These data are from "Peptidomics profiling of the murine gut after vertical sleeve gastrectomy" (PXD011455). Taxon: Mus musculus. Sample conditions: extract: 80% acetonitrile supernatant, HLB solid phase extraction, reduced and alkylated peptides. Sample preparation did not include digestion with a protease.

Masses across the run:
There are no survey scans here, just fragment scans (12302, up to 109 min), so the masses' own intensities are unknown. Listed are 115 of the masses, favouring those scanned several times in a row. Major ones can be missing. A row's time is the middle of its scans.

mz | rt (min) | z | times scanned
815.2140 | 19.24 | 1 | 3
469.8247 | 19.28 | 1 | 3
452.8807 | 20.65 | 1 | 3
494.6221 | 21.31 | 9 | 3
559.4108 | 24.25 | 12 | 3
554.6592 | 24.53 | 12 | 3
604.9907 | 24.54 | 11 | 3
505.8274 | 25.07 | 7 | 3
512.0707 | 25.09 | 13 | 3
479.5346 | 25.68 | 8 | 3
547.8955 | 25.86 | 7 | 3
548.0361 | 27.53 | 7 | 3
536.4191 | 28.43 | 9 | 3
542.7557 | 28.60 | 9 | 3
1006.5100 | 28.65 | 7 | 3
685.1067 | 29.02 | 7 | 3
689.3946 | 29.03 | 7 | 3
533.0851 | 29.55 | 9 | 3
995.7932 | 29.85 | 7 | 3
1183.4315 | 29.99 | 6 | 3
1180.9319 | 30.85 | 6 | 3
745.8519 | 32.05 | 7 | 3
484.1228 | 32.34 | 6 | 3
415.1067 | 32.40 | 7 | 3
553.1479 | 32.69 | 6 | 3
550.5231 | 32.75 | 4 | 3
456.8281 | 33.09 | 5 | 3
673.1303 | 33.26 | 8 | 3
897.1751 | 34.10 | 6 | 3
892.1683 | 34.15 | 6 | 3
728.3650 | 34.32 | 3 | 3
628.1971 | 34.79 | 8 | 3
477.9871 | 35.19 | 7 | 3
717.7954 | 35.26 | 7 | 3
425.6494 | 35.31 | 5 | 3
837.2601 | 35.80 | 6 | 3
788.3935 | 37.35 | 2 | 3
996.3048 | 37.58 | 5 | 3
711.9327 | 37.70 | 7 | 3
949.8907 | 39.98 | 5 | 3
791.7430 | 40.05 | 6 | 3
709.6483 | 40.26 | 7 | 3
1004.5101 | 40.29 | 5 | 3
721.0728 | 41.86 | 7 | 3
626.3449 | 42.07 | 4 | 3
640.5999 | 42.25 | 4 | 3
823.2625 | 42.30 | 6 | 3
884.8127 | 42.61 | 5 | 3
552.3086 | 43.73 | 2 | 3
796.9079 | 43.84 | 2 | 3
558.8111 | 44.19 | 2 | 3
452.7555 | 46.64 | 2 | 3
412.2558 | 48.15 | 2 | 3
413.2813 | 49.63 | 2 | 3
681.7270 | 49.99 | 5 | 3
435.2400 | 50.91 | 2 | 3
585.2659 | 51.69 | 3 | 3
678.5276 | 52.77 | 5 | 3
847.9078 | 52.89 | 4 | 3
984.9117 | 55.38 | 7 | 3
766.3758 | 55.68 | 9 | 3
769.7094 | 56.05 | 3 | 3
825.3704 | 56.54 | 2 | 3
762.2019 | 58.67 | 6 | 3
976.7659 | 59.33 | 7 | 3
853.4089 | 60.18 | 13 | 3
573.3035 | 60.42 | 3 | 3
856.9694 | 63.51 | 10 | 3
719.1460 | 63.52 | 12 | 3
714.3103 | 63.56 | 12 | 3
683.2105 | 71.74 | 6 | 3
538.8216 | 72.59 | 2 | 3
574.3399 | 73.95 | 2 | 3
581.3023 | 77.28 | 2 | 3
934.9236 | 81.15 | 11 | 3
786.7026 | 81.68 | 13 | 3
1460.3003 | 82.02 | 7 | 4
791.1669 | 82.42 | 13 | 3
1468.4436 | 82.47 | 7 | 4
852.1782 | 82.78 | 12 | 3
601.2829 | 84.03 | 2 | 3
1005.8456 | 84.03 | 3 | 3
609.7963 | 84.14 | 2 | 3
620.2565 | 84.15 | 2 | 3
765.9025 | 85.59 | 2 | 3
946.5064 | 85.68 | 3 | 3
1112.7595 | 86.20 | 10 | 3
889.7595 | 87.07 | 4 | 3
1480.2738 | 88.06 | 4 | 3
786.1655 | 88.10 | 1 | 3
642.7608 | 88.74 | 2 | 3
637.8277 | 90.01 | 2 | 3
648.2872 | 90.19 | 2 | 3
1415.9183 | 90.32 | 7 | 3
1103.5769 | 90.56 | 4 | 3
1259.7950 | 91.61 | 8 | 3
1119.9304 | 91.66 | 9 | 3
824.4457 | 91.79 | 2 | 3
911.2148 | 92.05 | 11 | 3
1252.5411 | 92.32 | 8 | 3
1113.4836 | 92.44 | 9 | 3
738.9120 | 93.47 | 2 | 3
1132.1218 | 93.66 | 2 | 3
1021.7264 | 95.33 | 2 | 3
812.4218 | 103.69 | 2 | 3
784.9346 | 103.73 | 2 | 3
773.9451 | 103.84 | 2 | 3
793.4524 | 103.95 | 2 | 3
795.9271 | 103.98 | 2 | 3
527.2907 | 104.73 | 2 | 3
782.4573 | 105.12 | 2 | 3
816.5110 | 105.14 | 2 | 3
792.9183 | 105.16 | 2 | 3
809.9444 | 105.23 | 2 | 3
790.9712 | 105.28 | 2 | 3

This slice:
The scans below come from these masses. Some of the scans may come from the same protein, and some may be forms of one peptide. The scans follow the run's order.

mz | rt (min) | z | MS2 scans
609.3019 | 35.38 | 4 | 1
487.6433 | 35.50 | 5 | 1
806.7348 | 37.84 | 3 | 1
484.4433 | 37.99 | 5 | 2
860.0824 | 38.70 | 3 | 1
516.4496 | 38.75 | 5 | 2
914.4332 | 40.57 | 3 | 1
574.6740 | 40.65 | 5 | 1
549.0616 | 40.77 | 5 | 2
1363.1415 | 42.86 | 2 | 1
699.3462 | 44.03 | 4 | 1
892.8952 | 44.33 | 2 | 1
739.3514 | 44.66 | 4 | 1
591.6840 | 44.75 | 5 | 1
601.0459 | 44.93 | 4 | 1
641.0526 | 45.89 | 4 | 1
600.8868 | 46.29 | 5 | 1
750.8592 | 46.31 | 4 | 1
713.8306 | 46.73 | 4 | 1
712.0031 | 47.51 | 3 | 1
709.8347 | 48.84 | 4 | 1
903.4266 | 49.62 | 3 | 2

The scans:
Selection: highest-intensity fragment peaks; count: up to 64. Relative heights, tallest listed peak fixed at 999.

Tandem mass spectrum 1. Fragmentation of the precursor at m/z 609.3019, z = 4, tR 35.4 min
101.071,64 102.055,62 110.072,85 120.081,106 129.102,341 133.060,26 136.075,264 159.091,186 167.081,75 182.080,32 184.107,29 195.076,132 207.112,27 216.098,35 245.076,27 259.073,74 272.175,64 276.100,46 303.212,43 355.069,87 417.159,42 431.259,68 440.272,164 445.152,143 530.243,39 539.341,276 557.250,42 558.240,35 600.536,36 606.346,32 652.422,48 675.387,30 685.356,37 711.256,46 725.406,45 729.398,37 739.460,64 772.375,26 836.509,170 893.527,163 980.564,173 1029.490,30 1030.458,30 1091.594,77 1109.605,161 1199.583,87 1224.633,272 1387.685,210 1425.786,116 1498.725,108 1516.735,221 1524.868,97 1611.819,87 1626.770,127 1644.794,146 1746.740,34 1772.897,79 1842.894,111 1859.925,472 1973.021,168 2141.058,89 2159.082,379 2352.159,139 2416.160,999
Candidate sequences: {"QM(+15.99)WISKQEYDESGPSIVHRK": 0.99}
From: Actin, cytoplasmic 1 (Actb, P60710) (or a close relative)
Identified fragments:
* 303.21 = y2
* 440.27 = y3
* 539.34 = y4
* 652.42 = y5
* 739.46 = y6
* 836.51 = y7
* 893.53 = y8
* 980.56 = y9
* 1109.61 = y10
* 1224.63 = y11
* 1387.69 = y12
* 1516.74 = y13
* 1644.79 = y14
* 1772.90 = y15
* 1859.93 = y16
* 1973.02 = y17
* 2159.08 = y18
* 276.10 = b2
* 129.10 = y1-H2O
* 1091.59 = y10-H2O
* 1498.73 = y13-H2O
* 1626.77 = y14-H2O
* 1842.89 = y16-NH3
* 2141.06 = y18-H2O
* 259.07 = b2-NH3
* 445.15 = b3-NH3
* 557.25 = b4-H2O
* 558.24 = b4-NH3
* 772.38 = b6-H2O
* 1029.49 = b8-H2O
* 1030.46 = b8-NH3
* 101.07 = a1
* 245.08 = int(DE)
* 102.06 = imm E
* 110.07 = imm H
* 136.08 = imm Y
* 159.09 = imm W

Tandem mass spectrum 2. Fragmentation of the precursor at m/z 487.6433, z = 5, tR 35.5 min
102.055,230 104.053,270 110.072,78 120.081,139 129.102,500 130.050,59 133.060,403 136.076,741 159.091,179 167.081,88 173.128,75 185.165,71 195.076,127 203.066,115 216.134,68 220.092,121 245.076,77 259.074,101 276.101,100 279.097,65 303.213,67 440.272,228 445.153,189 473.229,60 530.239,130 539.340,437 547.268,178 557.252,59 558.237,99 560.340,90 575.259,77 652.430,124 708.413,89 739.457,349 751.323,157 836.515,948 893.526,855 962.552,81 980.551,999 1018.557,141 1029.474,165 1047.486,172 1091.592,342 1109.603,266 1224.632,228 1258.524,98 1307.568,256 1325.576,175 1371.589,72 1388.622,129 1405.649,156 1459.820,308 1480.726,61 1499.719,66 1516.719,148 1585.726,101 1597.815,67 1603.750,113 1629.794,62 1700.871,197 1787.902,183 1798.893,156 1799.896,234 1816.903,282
Same neutral mass as scan 1, in a different charge state and at about the same time. Recurring here: that scan's y5, y6, y7, y8, y9, y10, y11 and y13.
Candidate sequences: {"QM(+15.99)WISKQEYDESGPSIVHRK": 0.99}
From: Actin, cytoplasmic 1 (Actb, P60710) (or a close relative)
Identified fragments:
* 303.21 = y2
* 440.27 = y3
* 539.34 = y4
* 652.43 = y5
* 739.46 = y6
* 836.52 = y7
* 893.53 = y8
* 980.55 = y9
* 1109.60 = y10
* 1224.63 = y11
* 1516.72 = y13
* 276.10 = b2
* 575.26 = b4
* 1047.49 = b8
* 1325.58 = b10
* 129.10 = y1-H2O
* 962.55 = y9-H2O
* 1091.59 = y10-H2O
* 1499.72 = y13-NH3
* 259.07 = b2-NH3
* 445.15 = b3-NH3
* 557.25 = b4-H2O
* 558.24 = b4-NH3
* 1029.47 = b8-H2O
* 1307.57 = b10-H2O
* 547.27 = a4
* 216.13 = int(SK)
* 245.08 = int(DE)
* 279.10 = int(YD)
* 102.06 = imm E
* 104.05 = imm M
* 110.07 = imm H
* 136.08 = imm Y
* 159.09 = imm W
Probable co-eluting peptide: MGVNHEKYDNSLKIVSN, 4+, precursor 487.74. Ions: y1 133.06, y2 220.09, y5 560.34, b12 1388.62, b14 1629.79, y16 1816.90

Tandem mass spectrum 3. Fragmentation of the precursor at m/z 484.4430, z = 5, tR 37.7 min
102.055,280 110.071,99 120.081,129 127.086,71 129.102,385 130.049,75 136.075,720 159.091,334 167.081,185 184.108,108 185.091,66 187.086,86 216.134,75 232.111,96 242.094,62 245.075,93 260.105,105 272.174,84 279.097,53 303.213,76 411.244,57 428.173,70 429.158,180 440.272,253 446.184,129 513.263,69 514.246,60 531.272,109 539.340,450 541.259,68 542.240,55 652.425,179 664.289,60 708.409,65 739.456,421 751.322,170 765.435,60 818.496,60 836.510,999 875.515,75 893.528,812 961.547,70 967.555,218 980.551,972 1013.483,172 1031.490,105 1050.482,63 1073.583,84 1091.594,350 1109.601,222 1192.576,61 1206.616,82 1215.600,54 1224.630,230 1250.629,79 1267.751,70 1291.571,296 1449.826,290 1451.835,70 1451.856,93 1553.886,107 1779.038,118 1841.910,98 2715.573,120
Compared with scan 1, this peptide measures about 16.00 Da lighter. Recurring here: scan 1's y3, y4, y5, y6, y7, y8, y10 and y11. Shifted by that mass: scan 1's b2 to 260.11.
Candidate sequences: {"QMWISKQEYDESGPSIVHRK": 0.99}
From: Actin, cytoplasmic 1 (Actb, P60710) (or a close relative)
Identified fragments:
* 303.21 = y2
* 440.27 = y3
* 539.34 = y4
* 652.43 = y5
* 739.46 = y6
* 836.51 = y7
* 893.53 = y8
* 1109.60 = y10
* 1224.63 = y11
* 260.11 = b2
* 446.18 = b3
* 1031.49 = b8
* 129.10 = y1-H2O
* 818.50 = y7-H2O
* 875.52 = y8-H2O
* 1091.59 = y10-H2O
* 1206.62 = y11-H2O
* 1841.91 = y16-H2O
* 242.09 = b2-H2O
* 428.17 = b3-H2O
* 429.16 = b3-NH3
* 541.26 = b4-H2O
* 542.24 = b4-NH3
* 1013.48 = b8-H2O
* 1291.57 = b10-H2O
* 232.11 = a2
* 167.08 = int(PS-H2O)
* 185.09 = int(PS)
* 216.13 = int(SK)
* 245.08 = int(DE)
* 279.10 = int(YD)
* 102.06 = imm E
* 110.07 = imm H
* 136.08 = imm Y
* 159.09 = imm W

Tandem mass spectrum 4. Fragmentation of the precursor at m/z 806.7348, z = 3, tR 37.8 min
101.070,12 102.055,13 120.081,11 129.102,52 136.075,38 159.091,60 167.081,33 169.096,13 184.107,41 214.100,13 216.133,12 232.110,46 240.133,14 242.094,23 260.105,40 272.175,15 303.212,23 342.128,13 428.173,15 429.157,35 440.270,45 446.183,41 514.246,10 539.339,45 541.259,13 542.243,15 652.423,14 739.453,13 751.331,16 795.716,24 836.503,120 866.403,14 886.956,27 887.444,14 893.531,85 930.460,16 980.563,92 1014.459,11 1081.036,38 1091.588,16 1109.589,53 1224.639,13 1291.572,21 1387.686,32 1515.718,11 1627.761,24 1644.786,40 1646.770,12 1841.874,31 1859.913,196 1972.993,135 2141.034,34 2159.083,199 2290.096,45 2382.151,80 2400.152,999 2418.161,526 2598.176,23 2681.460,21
Same neutral mass as scan 3, at another charge and at about the same time. Shared peaks include scan 3's y3, y4, y5, y6, y7, y8, y10 and y11.
Candidate sequences: {"QMWISKQEYDESGPSIVHRK": 0.99}
From: Actin, cytoplasmic 1 (Actb, P60710) (or a close relative)
Identified fragments:
* 303.21 = y2
* 440.27 = y3
* 539.34 = y4
* 652.42 = y5
* 739.45 = y6
* 836.50 = y7
* 893.53 = y8
* 980.56 = y9
* 1109.59 = y10
* 1224.64 = y11
* 1387.69 = y12
* 1644.79 = y14
* 886.96 = y15(2+)
* 1859.91 = y16
* 930.46 = y16(2+)
* 1972.99 = y17
* 2159.08 = y18
* 2290.10 = y19
* 260.11 = b2
* 446.18 = b3
* 129.10 = y1-H2O
* 1091.59 = y10-H2O
* 1627.76 = y14-NH3
* 242.09 = b2-H2O
* 428.17 = b3-H2O
* 429.16 = b3-NH3
* 541.26 = b4-H2O
* 542.24 = b4-NH3
* 1014.46 = b8-NH3
* 1291.57 = b10-H2O
* 101.07 = a1
* 232.11 = a2
* 2418.16 = parent
* 216.13 = int(SK)
* 102.06 = imm E
* 136.08 = imm Y
* 159.09 = imm W

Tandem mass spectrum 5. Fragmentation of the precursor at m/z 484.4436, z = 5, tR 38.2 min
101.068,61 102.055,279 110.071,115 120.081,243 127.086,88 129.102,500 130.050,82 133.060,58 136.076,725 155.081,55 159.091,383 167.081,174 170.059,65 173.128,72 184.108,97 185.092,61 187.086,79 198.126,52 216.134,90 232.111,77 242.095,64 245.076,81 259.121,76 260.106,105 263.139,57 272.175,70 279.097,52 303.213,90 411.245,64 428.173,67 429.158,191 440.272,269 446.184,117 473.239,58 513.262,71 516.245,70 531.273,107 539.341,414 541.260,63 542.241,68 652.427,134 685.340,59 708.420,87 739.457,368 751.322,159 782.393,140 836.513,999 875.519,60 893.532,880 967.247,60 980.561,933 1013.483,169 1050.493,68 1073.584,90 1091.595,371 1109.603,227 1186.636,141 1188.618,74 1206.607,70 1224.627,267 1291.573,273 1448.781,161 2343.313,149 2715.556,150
Same neutral mass as scan 4, at another charge and at about the same time. The peaks in common include that scan's y4, y5, y6, y7, y8, y9, y10 and y11.
Candidate sequences: {"QMWISKQEYDESGPSIVHRK": 0.99}
From: Actin, cytoplasmic 1 (Actb, P60710) (or a close relative)
Identified fragments:
* 303.21 = y2
* 440.27 = y3
* 539.34 = y4
* 652.43 = y5
* 739.46 = y6
* 836.51 = y7
* 893.53 = y8
* 980.56 = y9
* 1109.60 = y10
* 1224.63 = y11
* 260.11 = b2
* 446.18 = b3
* 129.10 = y1-H2O
* 875.52 = y8-H2O
* 1091.60 = y10-H2O
* 685.34 = y12-H2O(2+)
* 242.10 = b2-H2O
* 428.17 = b3-H2O
* 429.16 = b3-NH3
* 541.26 = b4-H2O
* 542.24 = b4-NH3
* 1013.48 = b8-H2O
* 1291.57 = b10-H2O
* 232.11 = a2
* 127.09 = int(GP-CO)
* 155.08 = int(GP)
* 167.08 = int(PS-H2O)
* 185.09 = int(PS)
* 216.13 = int(SK)
* 245.08 = int(DE)
* 279.10 = int(YD)
* 102.06 = imm E
* 110.07 = imm H
* 136.08 = imm Y
* 159.09 = imm W

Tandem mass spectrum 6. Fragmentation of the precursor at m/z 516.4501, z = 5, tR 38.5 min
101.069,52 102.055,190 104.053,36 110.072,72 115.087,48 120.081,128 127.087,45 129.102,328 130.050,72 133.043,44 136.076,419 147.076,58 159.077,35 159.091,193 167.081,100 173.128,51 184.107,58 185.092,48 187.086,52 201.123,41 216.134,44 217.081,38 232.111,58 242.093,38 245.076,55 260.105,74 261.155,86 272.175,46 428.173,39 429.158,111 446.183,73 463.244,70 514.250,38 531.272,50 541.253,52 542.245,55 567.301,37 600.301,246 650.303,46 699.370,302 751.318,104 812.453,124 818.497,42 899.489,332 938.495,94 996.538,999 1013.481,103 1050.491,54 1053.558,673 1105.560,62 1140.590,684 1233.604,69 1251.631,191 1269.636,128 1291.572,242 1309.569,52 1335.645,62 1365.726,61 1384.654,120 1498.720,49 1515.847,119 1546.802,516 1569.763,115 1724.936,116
Compared with scan 4, the neutral mass is about 160.03 Da heavier. The peaks in common include that scan's b2 and b3. Shifted by that mass: scan 4's y2 to 463.24 (y3 here), y3 to 600.30 (y4 here), y4 to 699.37 (y5 here), y5 to 812.45 (y6 here), y6 to 899.49 (y7 here).
Candidate sequences: {"QMWISKQEYDESGPSIVHRKC(+57.02)": 0.99}
From: Actin, cytoplasmic 1 (Actb, P60710) (or a close relative)
Identified fragments:
* 463.24 = y3
* 600.30 = y4
* 699.37 = y5
* 812.45 = y6
* 899.49 = y7
* 996.54 = y8
* 1053.56 = y9
* 1140.59 = y10
* 1269.64 = y11
* 1384.65 = y12
* 260.11 = b2
* 446.18 = b3
* 1251.63 = y11-H2O
* 242.09 = b2-H2O
* 428.17 = b3-H2O
* 429.16 = b3-NH3
* 541.25 = b4-H2O
* 542.25 = b4-NH3
* 1013.48 = b8-H2O
* 1291.57 = b10-H2O
* 101.07 = a1
* 232.11 = a2
* 167.08 = int(PS-H2O)
* 173.13 = int(IS-CO)
* 185.09 = int(PS)
* 201.12 = int(IS)
* 216.13 = int(SK)
* 217.08 = int(ES)
* 245.08 = int(DE)
* 102.06 = imm E
* 104.05 = imm M
* 110.07 = imm H
* 133.04 = imm C(cam)
* 136.08 = imm Y
* 159.09 = imm W

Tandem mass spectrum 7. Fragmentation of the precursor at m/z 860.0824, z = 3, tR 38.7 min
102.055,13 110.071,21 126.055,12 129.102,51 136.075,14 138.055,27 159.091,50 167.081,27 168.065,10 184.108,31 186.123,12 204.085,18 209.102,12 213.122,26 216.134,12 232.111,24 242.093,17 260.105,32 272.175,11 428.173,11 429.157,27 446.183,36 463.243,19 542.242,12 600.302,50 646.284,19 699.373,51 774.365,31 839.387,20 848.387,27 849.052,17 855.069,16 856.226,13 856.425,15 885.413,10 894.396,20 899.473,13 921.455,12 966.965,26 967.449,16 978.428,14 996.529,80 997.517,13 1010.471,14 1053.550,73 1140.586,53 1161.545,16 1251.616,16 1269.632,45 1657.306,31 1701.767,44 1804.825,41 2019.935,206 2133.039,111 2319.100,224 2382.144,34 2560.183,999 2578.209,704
The same neutral mass as scan 6, at another charge and at about the same time. Shared peaks include that scan's y3, y4, y5, y7, y8, y9, y10 and y11.
Candidate sequences: {"QMWISKQEYDESGPSIVHRKC(+57.02)": 0.90}
From: Actin, cytoplasmic 1 (Actb, P60710) (or a close relative)
Identified fragments:
* 463.24 = y3
* 600.30 = y4
* 699.37 = y5
* 899.47 = y7
* 996.53 = y8
* 1053.55 = y9
* 1140.59 = y10
* 1269.63 = y11
* 774.37 = y13(2+)
* 1804.83 = y15
* 966.97 = y16(2+)
* 2019.94 = y17
* 1010.47 = y17(2+)
* 2133.04 = y18
* 2319.10 = y19
* 260.11 = b2
* 446.18 = b3
* 1251.62 = y11-H2O
* 894.40 = y15-NH3(2+)
* 242.09 = b2-H2O
* 428.17 = b3-H2O
* 429.16 = b3-NH3
* 542.24 = b4-NH3
* 885.41 = b7-NH3
* 646.28 = b10-H2O(2+)
* 2382.14 = b20-H2O
* 232.11 = a2
* 2578.21 = parent
* 102.06 = imm E
* 110.07 = imm H
* 136.08 = imm Y
* 159.09 = imm W

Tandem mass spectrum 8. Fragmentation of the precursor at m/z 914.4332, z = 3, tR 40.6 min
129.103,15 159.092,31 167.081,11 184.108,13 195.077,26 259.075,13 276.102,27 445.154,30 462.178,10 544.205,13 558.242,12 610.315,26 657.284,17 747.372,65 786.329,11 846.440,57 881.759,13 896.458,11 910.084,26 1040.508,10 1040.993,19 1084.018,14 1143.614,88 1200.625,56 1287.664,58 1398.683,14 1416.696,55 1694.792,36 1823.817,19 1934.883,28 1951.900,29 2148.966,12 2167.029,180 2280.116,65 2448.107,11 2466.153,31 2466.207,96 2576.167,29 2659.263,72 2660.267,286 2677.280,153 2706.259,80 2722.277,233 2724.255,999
Relative to scan 2, this peptide measures about 307.10 Da heavier. Recurring here: that scan's b2. Moved by the same mass: scan 2's y2 to 610.32 (y4 here), y3 to 747.37 (y5 here), y4 to 846.44 (y6 here), y7 to 1143.61 (y9 here), y8 to 1200.63 (y10 here).
Candidate sequences: {"QM(+15.99)WISKQEYDESGPSIVHRKC(+57.02)F": 0.99}
From: Actin, cytoplasmic 1 (Actb, P60710) (or a close relative)
Identified fragments:
* 610.32 = y4
* 747.37 = y5
* 846.44 = y6
* 1143.61 = y9
* 1200.63 = y10
* 1287.66 = y11
* 1416.70 = y12
* 1694.79 = y14
* 1823.82 = y15
* 1951.90 = y16
* 1040.51 = y17(2+)
* 2167.03 = y18
* 1084.02 = y18(2+)
* 2280.12 = y19
* 2466.21 = y20
* 276.10 = b2
* 462.18 = b3
* 2576.17 = b21
* 1398.68 = y12-H2O
* 1934.88 = y16-NH3
* 259.08 = b2-NH3
* 445.15 = b3-NH3
* 558.24 = b4-NH3
* 159.09 = imm W

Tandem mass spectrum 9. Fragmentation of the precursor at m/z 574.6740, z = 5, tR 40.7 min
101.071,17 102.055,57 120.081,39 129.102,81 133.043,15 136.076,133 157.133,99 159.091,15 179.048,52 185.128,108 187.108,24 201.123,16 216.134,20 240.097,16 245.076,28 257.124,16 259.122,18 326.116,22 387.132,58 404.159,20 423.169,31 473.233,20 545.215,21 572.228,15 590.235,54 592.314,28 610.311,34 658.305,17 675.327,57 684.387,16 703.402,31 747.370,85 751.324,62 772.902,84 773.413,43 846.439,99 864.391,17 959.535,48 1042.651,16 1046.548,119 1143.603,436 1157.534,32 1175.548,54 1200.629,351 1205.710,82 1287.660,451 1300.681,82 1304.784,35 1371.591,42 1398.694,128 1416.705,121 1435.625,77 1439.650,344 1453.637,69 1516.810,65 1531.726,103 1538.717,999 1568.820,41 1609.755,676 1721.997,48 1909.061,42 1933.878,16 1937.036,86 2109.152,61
Compared with scan 8, the neutral mass is about 128.06 Da heavier. Recurring here: that scan's y4, y5, y6, y9, y10, y11 and y12. Shifted by that mass: scan 8's b2 to 404.16 (b3 here), b3 to 590.24 (b4 here).
Candidate sequences: {"QQM(+15.99)WISKQEYDESGPSIVHRKC(+57.02)F": 0.99}
From: Actin, cytoplasmic 1 (Actb, P60710) (or a close relative)
Identified fragments:
* 326.12 = y2
* 610.31 = y4
* 747.37 = y5
* 846.44 = y6
* 1046.55 = y8
* 1143.60 = y9
* 1200.63 = y10
* 1287.66 = y11
* 1416.71 = y12
* 1531.73 = y13
* 257.12 = b2
* 404.16 = b3
* 590.24 = b4
* 1175.55 = b9
* 1453.64 = b11
* 1398.69 = y12-H2O
* 1933.88 = y16-H2O
* 240.10 = b2-NH3
* 387.13 = b3-NH3
* 572.23 = b4-H2O
* 1157.53 = b9-H2O
* 1435.63 = b11-H2O
* 101.07 = a1
* 201.12 = int(IS)
* 216.13 = int(SK)
* 245.08 = int(DE)
* 473.23 = int(SKQE)
* 102.06 = imm E
* 120.08 = imm F
* 133.04 = imm C(cam)
* 136.08 = imm Y
* 159.09 = imm W

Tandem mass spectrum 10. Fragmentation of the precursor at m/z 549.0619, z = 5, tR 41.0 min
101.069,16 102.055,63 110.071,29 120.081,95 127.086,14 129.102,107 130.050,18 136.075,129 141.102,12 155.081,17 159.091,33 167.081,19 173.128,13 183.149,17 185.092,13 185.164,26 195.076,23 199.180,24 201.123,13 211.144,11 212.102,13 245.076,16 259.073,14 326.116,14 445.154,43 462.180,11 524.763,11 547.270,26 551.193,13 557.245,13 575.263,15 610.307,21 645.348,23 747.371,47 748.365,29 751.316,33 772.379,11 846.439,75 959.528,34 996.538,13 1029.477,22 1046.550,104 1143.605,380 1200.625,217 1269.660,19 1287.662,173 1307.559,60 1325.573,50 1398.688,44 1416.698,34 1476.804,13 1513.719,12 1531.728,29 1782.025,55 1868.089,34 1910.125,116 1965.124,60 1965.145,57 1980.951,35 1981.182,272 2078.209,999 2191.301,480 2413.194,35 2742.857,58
Same neutral mass as scan 8, at another charge and at about the same time. Recurring here: scan 8's b3, y4, y5, y6, y9, y10, y11 and y12.
Candidate sequences: {"QM(+15.99)WISKQEYDESGPSIVHRKC(+57.02)F": 0.99}
From: Actin, cytoplasmic 1 (Actb, P60710) (or a close relative)
Identified fragments:
* 326.12 = y2
* 610.31 = y4
* 747.37 = y5
* 846.44 = y6
* 959.53 = y7
* 1046.55 = y8
* 1143.61 = y9
* 1200.63 = y10
* 1287.66 = y11
* 1416.70 = y12
* 1531.73 = y13
* 462.18 = b3
* 575.26 = b4
* 1325.57 = b10
* 1269.66 = y11-H2O
* 1398.69 = y12-H2O
* 1513.72 = y13-H2O
* 212.10 = b2-CH4SO
* 259.07 = b2-NH3
* 445.15 = b3-NH3
* 557.25 = b4-H2O
* 772.38 = b6-H2O
* 1029.48 = b8-H2O
* 1307.56 = b10-H2O
* 101.07 = a1
* 547.27 = a4
* 102.06 = imm E
* 110.07 = imm H
* 120.08 = imm F
* 136.08 = imm Y
* 159.09 = imm W

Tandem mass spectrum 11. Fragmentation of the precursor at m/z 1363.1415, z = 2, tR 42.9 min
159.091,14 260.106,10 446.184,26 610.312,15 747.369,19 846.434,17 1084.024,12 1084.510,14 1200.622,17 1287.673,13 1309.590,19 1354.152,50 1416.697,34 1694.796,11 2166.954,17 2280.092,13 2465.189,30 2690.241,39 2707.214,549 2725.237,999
Compared with scan 10, the neutral mass is about 16.00 Da lighter. Shared peaks include scan 10's y4, y5, y6, y10, y11 and y12. Moved by the same mass: that scan's b3 to 446.18, b10 to 1309.59.
Candidate sequences: {"QMWISKQEYDESGPSIVHRKC(+57.02)F": 0.90}
From: Actin, cytoplasmic 1 (Actb, P60710) (or a close relative)
Identified fragments:
* 610.31 = y4
* 747.37 = y5
* 846.43 = y6
* 1200.62 = y10
* 1287.67 = y11
* 1416.70 = y12
* 1694.80 = y14
* 1084.02 = y18(2+)
* 2280.09 = y19
* 260.11 = b2
* 446.18 = b3
* 1309.59 = b10
* 1354.15 = parent-H2O(2+)
* 159.09 = imm W

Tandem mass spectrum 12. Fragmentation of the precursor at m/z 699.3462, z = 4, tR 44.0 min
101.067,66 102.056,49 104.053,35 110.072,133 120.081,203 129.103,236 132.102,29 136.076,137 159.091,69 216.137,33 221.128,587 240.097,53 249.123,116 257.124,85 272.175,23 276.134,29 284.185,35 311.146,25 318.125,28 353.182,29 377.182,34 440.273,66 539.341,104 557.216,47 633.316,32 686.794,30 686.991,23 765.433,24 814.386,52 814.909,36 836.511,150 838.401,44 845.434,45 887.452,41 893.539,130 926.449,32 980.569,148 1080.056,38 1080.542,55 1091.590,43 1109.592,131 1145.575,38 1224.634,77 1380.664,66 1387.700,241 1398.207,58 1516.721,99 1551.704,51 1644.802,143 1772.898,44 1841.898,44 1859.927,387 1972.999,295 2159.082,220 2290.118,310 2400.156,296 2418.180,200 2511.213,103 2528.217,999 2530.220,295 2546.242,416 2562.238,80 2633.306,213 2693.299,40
Against scan 4, this peptide measures about 376.17 Da heavier. Shared peaks include scan 4's y10, y11, y12, y14, y16, y17, y18 and y19.
Candidate sequences: {"TFQQMWISKQEYDESGPSIVHRK": 0.99}
From: Actin, cytoplasmic 1 (Actb, P60710) (or a close relative)
Identified fragments:
* 440.27 = y3
* 539.34 = y4
* 836.51 = y7
* 893.54 = y8
* 980.57 = y9
* 1109.59 = y10
* 1224.63 = y11
* 1387.70 = y12
* 1516.72 = y13
* 1644.80 = y14
* 1772.90 = y15
* 1859.93 = y16
* 1973.00 = y17
* 2159.08 = y18
* 1080.06 = y18(2+)
* 2290.12 = y19
* 1145.58 = y19(2+)
* 2418.18 = y20
* 2546.24 = y21
* 2693.30 = y22
* 249.12 = b2
* 377.18 = b3
* 129.10 = y1-H2O
* 1091.59 = y10-H2O
* 814.39 = y14-NH3(2+)
* 1841.90 = y16-H2O
* 2400.16 = y20-H2O
* 2528.22 = y21-H2O
* 221.13 = a2
* 257.12 = int(QQ)
* 276.13 = int(FQ)
* 318.13 = int(MW)
* 102.06 = imm E
* 104.05 = imm M
* 110.07 = imm H
* 120.08 = imm F
* 136.08 = imm Y
* 159.09 = imm W

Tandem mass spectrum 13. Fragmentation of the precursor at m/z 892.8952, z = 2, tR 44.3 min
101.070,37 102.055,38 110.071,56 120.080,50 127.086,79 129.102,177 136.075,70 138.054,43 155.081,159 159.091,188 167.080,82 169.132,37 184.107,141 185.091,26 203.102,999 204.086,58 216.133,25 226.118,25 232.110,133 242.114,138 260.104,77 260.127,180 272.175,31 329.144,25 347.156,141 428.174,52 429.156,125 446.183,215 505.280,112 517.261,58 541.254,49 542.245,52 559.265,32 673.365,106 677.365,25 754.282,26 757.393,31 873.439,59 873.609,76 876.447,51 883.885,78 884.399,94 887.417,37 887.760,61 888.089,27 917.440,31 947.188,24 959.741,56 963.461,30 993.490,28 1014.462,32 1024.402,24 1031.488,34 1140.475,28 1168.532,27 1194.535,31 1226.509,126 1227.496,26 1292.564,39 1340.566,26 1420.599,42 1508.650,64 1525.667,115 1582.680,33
Against scan 3, this peptide measures about 633.40 Da lighter. The peaks in common include scan 3's b2, b3 and b8. Shifted by that mass: scan 3's y7 to 203.10 (y2 here), y8 to 260.13 (y3 here).
Candidate sequences: {"QMWISKQEYDESGPS": 0.99}
From: Actin, cytoplasmic 1 (Actb, P60710) (or a close relative)
Identified fragments:
* 203.10 = y2
* 260.13 = y3
* 347.16 = y4
* 754.28 = y7
* 1226.51 = y11
* 260.10 = b2
* 446.18 = b3
* 559.27 = b4
* 1031.49 = b8
* 1194.54 = b9
* 1525.67 = b12
* 1582.68 = b13
* 185.09 = y2-H2O
* 242.11 = y3-H2O
* 329.14 = y4-H2O
* 428.17 = b3-H2O
* 429.16 = b3-NH3
* 541.25 = b4-H2O
* 542.25 = b4-NH3
* 1014.46 = b8-NH3
* 1292.56 = b10-NH3
* 1420.60 = b11-H2O
* 1508.65 = b12-NH3
* 101.07 = a1
* 232.11 = a2
* 883.89 = parent-H2O(2+)
* 127.09 = int(GP-CO)
* 155.08 = int(GP)
* 216.13 = int(SK)
* 102.06 = imm E
* 136.08 = imm Y
* 159.09 = imm W

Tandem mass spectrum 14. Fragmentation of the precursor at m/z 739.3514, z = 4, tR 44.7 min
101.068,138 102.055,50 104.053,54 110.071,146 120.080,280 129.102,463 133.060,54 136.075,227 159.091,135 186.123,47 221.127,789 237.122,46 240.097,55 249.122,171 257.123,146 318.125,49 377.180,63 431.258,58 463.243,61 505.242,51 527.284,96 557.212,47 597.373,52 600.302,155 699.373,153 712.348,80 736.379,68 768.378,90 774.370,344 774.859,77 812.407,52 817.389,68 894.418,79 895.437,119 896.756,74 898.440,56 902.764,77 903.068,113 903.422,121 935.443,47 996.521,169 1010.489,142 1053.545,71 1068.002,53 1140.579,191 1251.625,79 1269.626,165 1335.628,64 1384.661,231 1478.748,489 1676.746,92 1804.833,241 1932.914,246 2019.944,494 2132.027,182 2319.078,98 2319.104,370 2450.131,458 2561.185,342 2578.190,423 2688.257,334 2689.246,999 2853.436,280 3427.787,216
Compared with scan 12, the neutral mass is about 160.02 Da heavier. Recurring here: scan 12's b2 and b3. Shifted by that mass: that scan's y3 to 600.30 (y4 here), y4 to 699.37 (y5 here), y7 to 996.52 (y8 here), y8 to 1053.55 (y9 here), y9 to 1140.58 (y10 here).
Candidate sequences: {"TFQQMWISKQEYDESGPSIVHRKC(+57.02)": 0.99}
From: Actin, cytoplasmic 1 (Actb, P60710) (or a close relative)
Identified fragments:
* 463.24 = y3
* 600.30 = y4
* 699.37 = y5
* 996.52 = y8
* 1053.55 = y9
* 527.28 = y9(2+)
* 1140.58 = y10
* 1269.63 = y11
* 1384.66 = y12
* 774.37 = y13(2+)
* 1676.75 = y14
* 1804.83 = y15
* 1932.91 = y16
* 2019.94 = y17
* 1010.49 = y17(2+)
* 2319.10 = y19
* 2450.13 = y20
* 817.39 = y20(3+)
* 2578.19 = y21
* 902.76 = y22(3+)
* 249.12 = b2
* 377.18 = b3
* 505.24 = b4
* 935.44 = b7
* 1251.63 = y11-H2O
* 894.42 = y15-NH3(2+)
* 2561.19 = y21-NH3
* 2688.26 = y22-H2O
* 2689.25 = y22-NH3
* 221.13 = a2
* 257.12 = int(QQ)
* 318.13 = int(MW)
* 102.06 = imm E
* 104.05 = imm M
* 110.07 = imm H
* 120.08 = imm F
* 136.08 = imm Y
* 159.09 = imm W

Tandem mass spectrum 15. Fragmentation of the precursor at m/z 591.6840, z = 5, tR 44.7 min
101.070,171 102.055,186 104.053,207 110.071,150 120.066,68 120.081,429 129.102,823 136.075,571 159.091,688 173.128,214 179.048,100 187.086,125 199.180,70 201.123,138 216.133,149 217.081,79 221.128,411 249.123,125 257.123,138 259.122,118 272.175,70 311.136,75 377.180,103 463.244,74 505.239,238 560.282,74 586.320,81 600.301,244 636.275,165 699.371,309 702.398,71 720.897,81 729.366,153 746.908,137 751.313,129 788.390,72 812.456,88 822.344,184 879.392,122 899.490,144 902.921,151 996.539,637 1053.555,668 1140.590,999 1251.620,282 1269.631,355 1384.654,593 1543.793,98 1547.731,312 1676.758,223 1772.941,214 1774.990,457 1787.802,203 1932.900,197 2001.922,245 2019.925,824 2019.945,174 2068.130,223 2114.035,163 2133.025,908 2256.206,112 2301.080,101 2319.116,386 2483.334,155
Same neutral mass as scan 14, in a different charge state and at about the same time. The peaks in common include that scan's y9, y10, y11, y12, y14, y16, y17 and y19.
Candidate sequences: {"TFQQMWISKQEYDESGPSIVHRKC(+57.02)": 0.99}
From: Actin, cytoplasmic 1 (Actb, P60710) (or a close relative)
Identified fragments:
* 179.05 = y1
* 463.24 = y3
* 600.30 = y4
* 699.37 = y5
* 812.46 = y6
* 899.49 = y7
* 996.54 = y8
* 1053.56 = y9
* 1140.59 = y10
* 1269.63 = y11
* 1384.65 = y12
* 1547.73 = y13
* 1676.76 = y14
* 902.92 = y15(2+)
* 1932.90 = y16
* 2019.95 = y17
* 2133.03 = y18
* 2319.12 = y19
* 249.12 = b2
* 377.18 = b3
* 505.24 = b4
* 636.28 = b5
* 822.34 = b6
* 1251.62 = y11-H2O
* 1787.80 = y15-NH3
* 2001.92 = y17-H2O
* 2301.08 = y19-H2O
* 221.13 = a2
* 173.13 = int(IS-CO)
* 201.12 = int(IS)
* 216.13 = int(SK)
* 217.08 = int(ES)
* 257.12 = int(QQ)
* 101.07 = imm Q
* 102.06 = imm E
* 104.05 = imm M
* 110.07 = imm H
* 120.08 = imm F
* 136.08 = imm Y
* 159.09 = imm W

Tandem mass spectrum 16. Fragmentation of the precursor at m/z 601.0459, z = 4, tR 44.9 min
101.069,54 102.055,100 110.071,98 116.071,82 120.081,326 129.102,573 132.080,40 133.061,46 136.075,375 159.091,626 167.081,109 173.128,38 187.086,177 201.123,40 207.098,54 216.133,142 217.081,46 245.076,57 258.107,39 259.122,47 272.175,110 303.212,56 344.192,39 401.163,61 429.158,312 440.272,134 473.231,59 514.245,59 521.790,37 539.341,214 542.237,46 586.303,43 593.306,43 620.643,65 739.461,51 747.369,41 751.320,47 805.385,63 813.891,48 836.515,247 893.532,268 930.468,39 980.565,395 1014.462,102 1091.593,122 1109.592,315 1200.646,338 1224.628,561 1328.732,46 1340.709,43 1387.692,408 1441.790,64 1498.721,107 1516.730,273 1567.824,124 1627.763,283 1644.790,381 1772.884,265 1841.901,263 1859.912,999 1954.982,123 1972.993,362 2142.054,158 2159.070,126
Against scan 3, this peptide measures about 17.02 Da lighter. Shared peaks include that scan's y2, y3, y4, y6, y7, y8, y10 and y11. Shifted by that mass: scan 3's b3 to 429.16, b8 to 1014.46.
Candidate sequences: {"(-17.03)-QMWISKQEYDESGPSIVHRK": 0.99}
From: Actin, cytoplasmic 1 (Actb, P60710) (or a close relative)
Identified fragments:
* 303.21 = y2
* 440.27 = y3
* 539.34 = y4
* 739.46 = y6
* 836.52 = y7
* 893.53 = y8
* 980.57 = y9
* 1109.59 = y10
* 1224.63 = y11
* 1387.69 = y12
* 1516.73 = y13
* 1644.79 = y14
* 1772.88 = y15
* 1859.91 = y16
* 930.47 = y16(2+)
* 620.64 = y16(3+)
* 1972.99 = y17
* 2159.07 = y18
* 429.16 = b3
* 542.24 = b4
* 1014.46 = b8
* 129.10 = y1-H2O
* 1091.59 = y10-H2O
* 1498.72 = y13-H2O
* 1627.76 = y14-NH3
* 813.89 = y14-H2O(2+)
* 1841.90 = y16-H2O
* 1954.98 = y17-H2O
* 2142.05 = y18-NH3
* 401.16 = a3
* 514.25 = a4
* 173.13 = int(IS-CO)
* 201.12 = int(IS)
* 216.13 = int(SK)
* 217.08 = int(ES)
* 245.08 = int(DE)
* 258.11 = int(QE)
* 344.19 = int(SKQ)
* 473.23 = int(SKQE)
* 101.07 = imm Q
* 102.06 = imm E
* 110.07 = imm H
* 136.08 = imm Y
* 159.09 = imm W

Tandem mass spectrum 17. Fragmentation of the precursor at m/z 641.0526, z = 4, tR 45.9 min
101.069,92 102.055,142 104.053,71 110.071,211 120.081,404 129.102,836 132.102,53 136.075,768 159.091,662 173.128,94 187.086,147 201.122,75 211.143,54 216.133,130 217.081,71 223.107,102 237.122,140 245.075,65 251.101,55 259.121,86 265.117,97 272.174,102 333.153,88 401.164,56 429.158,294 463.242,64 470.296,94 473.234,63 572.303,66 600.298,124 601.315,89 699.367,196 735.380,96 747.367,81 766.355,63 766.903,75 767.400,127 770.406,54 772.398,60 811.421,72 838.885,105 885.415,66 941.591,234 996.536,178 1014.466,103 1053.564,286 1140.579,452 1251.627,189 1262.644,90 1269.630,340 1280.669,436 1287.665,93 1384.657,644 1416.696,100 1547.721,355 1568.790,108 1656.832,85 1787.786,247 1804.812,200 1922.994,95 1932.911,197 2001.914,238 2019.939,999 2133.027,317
Relative to scan 6, this peptide measures about 17.03 Da lighter. Recurring here: scan 6's y3, y4, y5, y8, y9, y10, y11 and y12. Shifted by that mass: scan 6's b3 to 429.16.
Candidate sequences: {"(-17.03)-QMWISKQEYDESGPSIVHRKC(+57.02)": 0.99}
From: Actin, cytoplasmic 1 (Actb, P60710) (or a close relative)
Identified fragments:
* 463.24 = y3
* 600.30 = y4
* 699.37 = y5
* 996.54 = y8
* 1053.56 = y9
* 1140.58 = y10
* 1269.63 = y11
* 1384.66 = y12
* 1547.72 = y13
* 838.89 = y14(2+)
* 1804.81 = y15
* 1932.91 = y16
* 2019.94 = y17
* 2133.03 = y18
* 429.16 = b3
* 885.42 = b7
* 1014.47 = b8
* 1251.63 = y11-H2O
* 1787.79 = y15-NH3
* 401.16 = a3
* 173.13 = int(IS-CO)
* 201.12 = int(IS)
* 216.13 = int(SK)
* 217.08 = int(ES)
* 245.08 = int(DE)
* 473.23 = int(SKQE)
* 101.07 = imm Q
* 102.06 = imm E
* 104.05 = imm M
* 110.07 = imm H
* 136.08 = imm Y
* 159.09 = imm W

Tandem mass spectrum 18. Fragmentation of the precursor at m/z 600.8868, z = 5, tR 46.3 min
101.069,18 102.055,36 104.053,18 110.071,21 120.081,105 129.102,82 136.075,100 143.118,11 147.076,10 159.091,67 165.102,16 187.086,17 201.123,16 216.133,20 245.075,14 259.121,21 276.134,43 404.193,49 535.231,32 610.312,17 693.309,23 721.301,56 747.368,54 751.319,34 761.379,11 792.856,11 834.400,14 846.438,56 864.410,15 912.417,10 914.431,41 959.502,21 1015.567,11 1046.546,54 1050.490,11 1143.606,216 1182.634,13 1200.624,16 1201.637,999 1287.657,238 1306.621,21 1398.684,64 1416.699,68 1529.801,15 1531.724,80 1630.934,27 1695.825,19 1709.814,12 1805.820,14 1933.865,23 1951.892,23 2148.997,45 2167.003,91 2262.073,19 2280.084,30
Relative to scan 11, this peptide measures about 275.13 Da heavier. The peaks in common include that scan's y4, y5, y6, y10, y11, y12 and y19. Moved by the same mass: scan 11's b2 to 535.23 (b4 here), b3 to 721.30 (b5 here).
Candidate sequences: {"FQQMWISKQEYDESGPSIVHRKC(+57.02)F": 0.99}
From: Actin, cytoplasmic 1 (Actb, P60710) (or a close relative)
Identified fragments:
* 610.31 = y4
* 747.37 = y5
* 846.44 = y6
* 1046.55 = y8
* 1143.61 = y9
* 1200.62 = y10
* 1287.66 = y11
* 1416.70 = y12
* 1531.72 = y13
* 912.42 = y15(2+)
* 1951.89 = y16
* 2167.00 = y18
* 2280.08 = y19
* 276.13 = b2
* 404.19 = b3
* 535.23 = b4
* 721.30 = b5
* 834.40 = b6
* 1306.62 = b10
* 792.86 = b12(2+)
* 1398.68 = y12-H2O
* 1805.82 = y15-H2O
* 1933.87 = y16-H2O
* 2149.00 = y18-H2O
* 2262.07 = y19-H2O
* 201.12 = int(IS)
* 216.13 = int(SK)
* 245.08 = int(DE)
* 101.07 = imm Q
* 102.06 = imm E
* 104.05 = imm M
* 110.07 = imm H
* 120.08 = imm F
* 136.08 = imm Y
* 159.09 = imm W

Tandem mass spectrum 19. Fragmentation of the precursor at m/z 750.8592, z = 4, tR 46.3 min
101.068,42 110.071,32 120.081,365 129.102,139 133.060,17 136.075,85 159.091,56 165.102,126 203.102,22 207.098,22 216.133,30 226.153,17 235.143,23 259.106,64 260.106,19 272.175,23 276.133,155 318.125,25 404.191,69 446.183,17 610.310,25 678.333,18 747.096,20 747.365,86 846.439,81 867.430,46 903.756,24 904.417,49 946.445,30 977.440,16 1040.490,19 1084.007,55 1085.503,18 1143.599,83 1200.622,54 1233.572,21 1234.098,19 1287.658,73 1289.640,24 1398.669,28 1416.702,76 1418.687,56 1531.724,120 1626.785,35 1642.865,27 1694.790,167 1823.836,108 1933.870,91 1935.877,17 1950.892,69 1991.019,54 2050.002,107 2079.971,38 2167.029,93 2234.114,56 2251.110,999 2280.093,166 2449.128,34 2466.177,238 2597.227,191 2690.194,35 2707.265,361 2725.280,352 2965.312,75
Same neutral mass as scan 18, in a different charge state and at about the same time. Recurring here: scan 18's y6, y9, y10, y11, y12, y13, y18 and y19.
Candidate sequences: {"FQQMWISKQEYDESGPSIVHRKC(+57.02)F": 0.99}
From: Actin, cytoplasmic 1 (Actb, P60710) (or a close relative)
Identified fragments:
* 610.31 = y4
* 747.37 = y5
* 846.44 = y6
* 1143.60 = y9
* 1200.62 = y10
* 1287.66 = y11
* 1416.70 = y12
* 1531.72 = y13
* 1694.79 = y14
* 1823.84 = y15
* 2079.97 = y17
* 1040.49 = y17(2+)
* 2167.03 = y18
* 1084.01 = y18(2+)
* 2280.09 = y19
* 2466.18 = y20
* 2597.23 = y21
* 2725.28 = y22
* 276.13 = b2
* 404.19 = b3
* 1933.87 = y16-H2O
* 2449.13 = y20-NH3
* 2707.27 = y22-H2O
* 259.11 = b2-NH3
* 216.13 = int(SK)
* 260.11 = int(QM)
* 318.13 = int(MW)
* 446.18 = int(QMW)
* 110.07 = imm H
* 120.08 = imm F
* 136.08 = imm Y
* 159.09 = imm W

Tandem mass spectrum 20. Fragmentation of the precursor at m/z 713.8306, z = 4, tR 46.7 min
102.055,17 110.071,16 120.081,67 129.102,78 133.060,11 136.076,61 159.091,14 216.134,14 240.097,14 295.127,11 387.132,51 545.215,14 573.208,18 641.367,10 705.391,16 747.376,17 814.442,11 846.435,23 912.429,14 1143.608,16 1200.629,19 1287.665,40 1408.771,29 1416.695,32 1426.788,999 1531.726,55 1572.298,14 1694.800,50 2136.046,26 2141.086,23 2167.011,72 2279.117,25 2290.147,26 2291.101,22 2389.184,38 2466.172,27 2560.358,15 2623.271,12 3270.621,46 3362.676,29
Compared with scan 9, the neutral mass is about 17.04 Da lighter. Recurring here: that scan's y5, y6, y9, y10, y11, y12 and y13. Moved by the same mass: that scan's b4 to 573.21.
Candidate sequences: {"(-17.03)-QQM(+15.99)WISKQEYDESGPSIVHRKC(+57.02)F": 0.99}
From: Actin, cytoplasmic 1 (Actb, P60710) (or a close relative)
Identified fragments:
* 747.38 = y5
* 846.44 = y6
* 1143.61 = y9
* 1200.63 = y10
* 1287.67 = y11
* 1416.70 = y12
* 1531.73 = y13
* 1694.80 = y14
* 912.43 = y15(2+)
* 2167.01 = y18
* 2466.17 = y20
* 240.10 = b2
* 387.13 = b3
* 573.21 = b4
* 545.22 = a4
* 102.06 = imm E
* 110.07 = imm H
* 120.08 = imm F
* 136.08 = imm Y
* 159.09 = imm W

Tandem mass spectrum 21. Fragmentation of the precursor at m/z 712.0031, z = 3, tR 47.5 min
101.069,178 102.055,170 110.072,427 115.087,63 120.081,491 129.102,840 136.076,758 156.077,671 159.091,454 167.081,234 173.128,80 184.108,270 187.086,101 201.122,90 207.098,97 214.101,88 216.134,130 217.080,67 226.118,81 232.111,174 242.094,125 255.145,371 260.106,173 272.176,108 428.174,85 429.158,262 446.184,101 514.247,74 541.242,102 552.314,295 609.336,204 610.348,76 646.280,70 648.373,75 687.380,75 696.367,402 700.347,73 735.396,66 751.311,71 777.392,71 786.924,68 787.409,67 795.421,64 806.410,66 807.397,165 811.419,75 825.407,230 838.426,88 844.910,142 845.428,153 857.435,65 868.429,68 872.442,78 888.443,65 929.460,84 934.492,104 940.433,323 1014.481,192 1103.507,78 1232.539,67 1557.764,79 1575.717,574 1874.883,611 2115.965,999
Relative to scan 3, the neutral mass is about 284.19 Da lighter. Shared peaks include that scan's b2 and b3. Shifted by that mass: that scan's y3 to 156.08 (y1 here), y4 to 255.15 (y2 here), y7 to 552.31 (y5 here), y8 to 609.34 (y6 here), y10 to 825.41 (y8 here).
Candidate sequences: {"QMWISKQEYDESGPSIVH": 0.99}
From: Actin, cytoplasmic 1 (Actb, P60710) (or a close relative)
Identified fragments:
* 156.08 = y1
* 255.15 = y2
* 552.31 = y5
* 609.34 = y6
* 696.37 = y7
* 825.41 = y8
* 940.43 = y9
* 1103.51 = y10
* 1232.54 = y11
* 1575.72 = y14
* 844.91 = y15(2+)
* 1874.88 = y16
* 260.11 = b2
* 446.18 = b3
* 807.40 = y8-H2O
* 242.09 = b2-H2O
* 428.17 = b3-H2O
* 429.16 = b3-NH3
* 101.07 = a1
* 232.11 = a2
* 173.13 = int(IS-CO)
* 201.12 = int(IS)
* 216.13 = int(SK)
* 217.08 = int(ES)
* 102.06 = imm E
* 110.07 = imm H
* 136.08 = imm Y
* 159.09 = imm W

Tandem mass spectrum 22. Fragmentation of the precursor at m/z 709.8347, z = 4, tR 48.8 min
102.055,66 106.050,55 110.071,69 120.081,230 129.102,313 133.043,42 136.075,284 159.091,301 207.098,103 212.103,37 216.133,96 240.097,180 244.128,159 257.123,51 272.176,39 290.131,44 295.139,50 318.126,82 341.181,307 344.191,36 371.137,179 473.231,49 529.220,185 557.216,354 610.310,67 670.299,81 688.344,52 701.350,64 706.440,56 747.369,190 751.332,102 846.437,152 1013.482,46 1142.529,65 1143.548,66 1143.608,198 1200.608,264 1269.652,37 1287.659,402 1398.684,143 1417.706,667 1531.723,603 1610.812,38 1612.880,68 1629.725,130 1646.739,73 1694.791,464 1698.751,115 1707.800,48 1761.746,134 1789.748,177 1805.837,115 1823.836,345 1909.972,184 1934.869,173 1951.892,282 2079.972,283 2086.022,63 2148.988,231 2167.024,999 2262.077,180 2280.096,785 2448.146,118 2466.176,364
Against scan 20, the neutral mass is about 15.98 Da lighter. Shared peaks include that scan's y5, y6, y9, y11, y13, y14, y18 and y20. Moved by the same mass: scan 20's b4 to 557.22.
Candidate sequences: {"(-17.03)-QQMWISKQEYDESGPSIVHRKC(+57.02)F": 0.99}
From: Actin, cytoplasmic 1 (Actb, P60710) (or a close relative)
Identified fragments:
* 610.31 = y4
* 747.37 = y5
* 846.44 = y6
* 1143.61 = y9
* 1287.66 = y11
* 1531.72 = y13
* 1694.79 = y14
* 1823.84 = y15
* 1951.89 = y16
* 2079.97 = y17
* 2167.02 = y18
* 2280.10 = y19
* 2466.18 = y20
* 240.10 = b2
* 371.14 = b3
* 557.22 = b4
* 670.30 = b5
* 1013.48 = b8
* 1142.53 = b9
* 1269.65 = y11-H2O
* 1398.68 = y12-H2O
* 1934.87 = y16-NH3
* 2148.99 = y18-H2O
* 2262.08 = y19-H2O
* 2448.15 = y20-H2O
* 212.10 = a2
* 529.22 = a4
* 216.13 = int(SK)
* 290.13 = int(MW-CO)
* 318.13 = int(MW)
* 344.19 = int(SKQ)
* 473.23 = int(SKQE)
* 102.06 = imm E
* 110.07 = imm H
* 120.08 = imm F
* 133.04 = imm C(cam)
* 136.08 = imm Y
* 159.09 = imm W

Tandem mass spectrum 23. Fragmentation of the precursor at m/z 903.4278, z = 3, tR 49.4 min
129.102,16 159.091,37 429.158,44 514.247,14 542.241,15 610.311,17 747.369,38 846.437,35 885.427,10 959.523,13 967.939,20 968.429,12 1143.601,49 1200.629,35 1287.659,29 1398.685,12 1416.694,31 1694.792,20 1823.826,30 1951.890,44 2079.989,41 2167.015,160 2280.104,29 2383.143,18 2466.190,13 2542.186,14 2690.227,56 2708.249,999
Against scan 11, the neutral mass is about 17.01 Da lighter. Shared peaks include that scan's y4, y5, y6, y10, y11, y12, y14 and y19.
Candidate sequences: {"(-17.03)-QMWISKQEYDESGPSIVHRKC(+57.02)F": 0.99}
From: Actin, cytoplasmic 1 (Actb, P60710) (or a close relative)
Identified fragments:
* 610.31 = y4
* 747.37 = y5
* 846.44 = y6
* 959.52 = y7
* 1143.60 = y9
* 1200.63 = y10
* 1287.66 = y11
* 1416.69 = y12
* 1694.79 = y14
* 1823.83 = y15
* 1951.89 = y16
* 2079.99 = y17
* 2167.02 = y18
* 2280.10 = y19
* 2466.19 = y20
* 429.16 = b3
* 542.24 = b4
* 885.43 = b7
* 2383.14 = b20
* 1398.69 = y12-H2O
* 967.94 = y16-NH3(2+)
* 514.25 = a4
* 2708.25 = parent
* 159.09 = imm W

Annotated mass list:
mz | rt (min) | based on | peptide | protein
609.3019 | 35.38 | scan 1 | QM(+15.99)WISKQEYDESGPSIVHRK | Actb (or a close relative)
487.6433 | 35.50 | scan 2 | QM(+15.99)WISKQEYDESGPSIVHRK | Actb (or a close relative)
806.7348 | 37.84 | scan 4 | QMWISKQEYDESGPSIVHRK | Actb (or a close relative)
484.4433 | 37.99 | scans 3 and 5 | QMWISKQEYDESGPSIVHRK | Actb (or a close relative)
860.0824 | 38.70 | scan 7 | QMWISKQEYDESGPSIVHRKC(+57.02) | Actb (or a close relative)
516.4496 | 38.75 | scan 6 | QMWISKQEYDESGPSIVHRKC(+57.02) | Actb (or a close relative)
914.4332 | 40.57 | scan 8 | QM(+15.99)WISKQEYDESGPSIVHRKC(+57.02)F | Actb (or a close relative)
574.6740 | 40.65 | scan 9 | QQM(+15.99)WISKQEYDESGPSIVHRKC(+57.02)F | Actb (or a close relative)
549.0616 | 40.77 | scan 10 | QM(+15.99)WISKQEYDESGPSIVHRKC(+57.02)F | Actb (or a close relative)
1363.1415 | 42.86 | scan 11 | QMWISKQEYDESGPSIVHRKC(+57.02)F | Actb (or a close relative)
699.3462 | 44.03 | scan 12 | TFQQMWISKQEYDESGPSIVHRK | Actb (or a close relative)
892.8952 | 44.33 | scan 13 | QMWISKQEYDESGPS | Actb (or a close relative)
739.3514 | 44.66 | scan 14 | TFQQMWISKQEYDESGPSIVHRKC(+57.02) | Actb (or a close relative)
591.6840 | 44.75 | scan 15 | TFQQMWISKQEYDESGPSIVHRKC(+57.02) | Actb (or a close relative)
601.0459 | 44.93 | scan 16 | (-17.03)-QMWISKQEYDESGPSIVHRK | Actb (or a close relative)
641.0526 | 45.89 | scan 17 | (-17.03)-QMWISKQEYDESGPSIVHRKC(+57.02) | Actb (or a close relative)
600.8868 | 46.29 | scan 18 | FQQMWISKQEYDESGPSIVHRKC(+57.02)F | Actb (or a close relative)
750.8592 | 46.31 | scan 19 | FQQMWISKQEYDESGPSIVHRKC(+57.02)F | Actb (or a close relative)
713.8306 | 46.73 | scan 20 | (-17.03)-QQM(+15.99)WISKQEYDESGPSIVHRKC(+57.02)F | Actb (or a close relative)
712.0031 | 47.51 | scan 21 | QMWISKQEYDESGPSIVH | Actb (or a close relative)
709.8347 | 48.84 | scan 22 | (-17.03)-QQMWISKQEYDESGPSIVHRKC(+57.02)F | Actb (or a close relative)
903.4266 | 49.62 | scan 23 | (-17.03)-QMWISKQEYDESGPSIVHRKC(+57.02)F | Actb (or a close relative)

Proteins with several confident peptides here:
- Scans 1, 2, 3, 4, 5, 6, 7, 8, 9, 10, 11, 12, 13, 14, 15, 16, 17, 18, 19, 20, 21, 22 and 23: 9 peptides of Actin, cytoplasmic 1 (Actb, P60710). These scans cover residues 351-375 of its 375 residues. Each could also come from a close relative.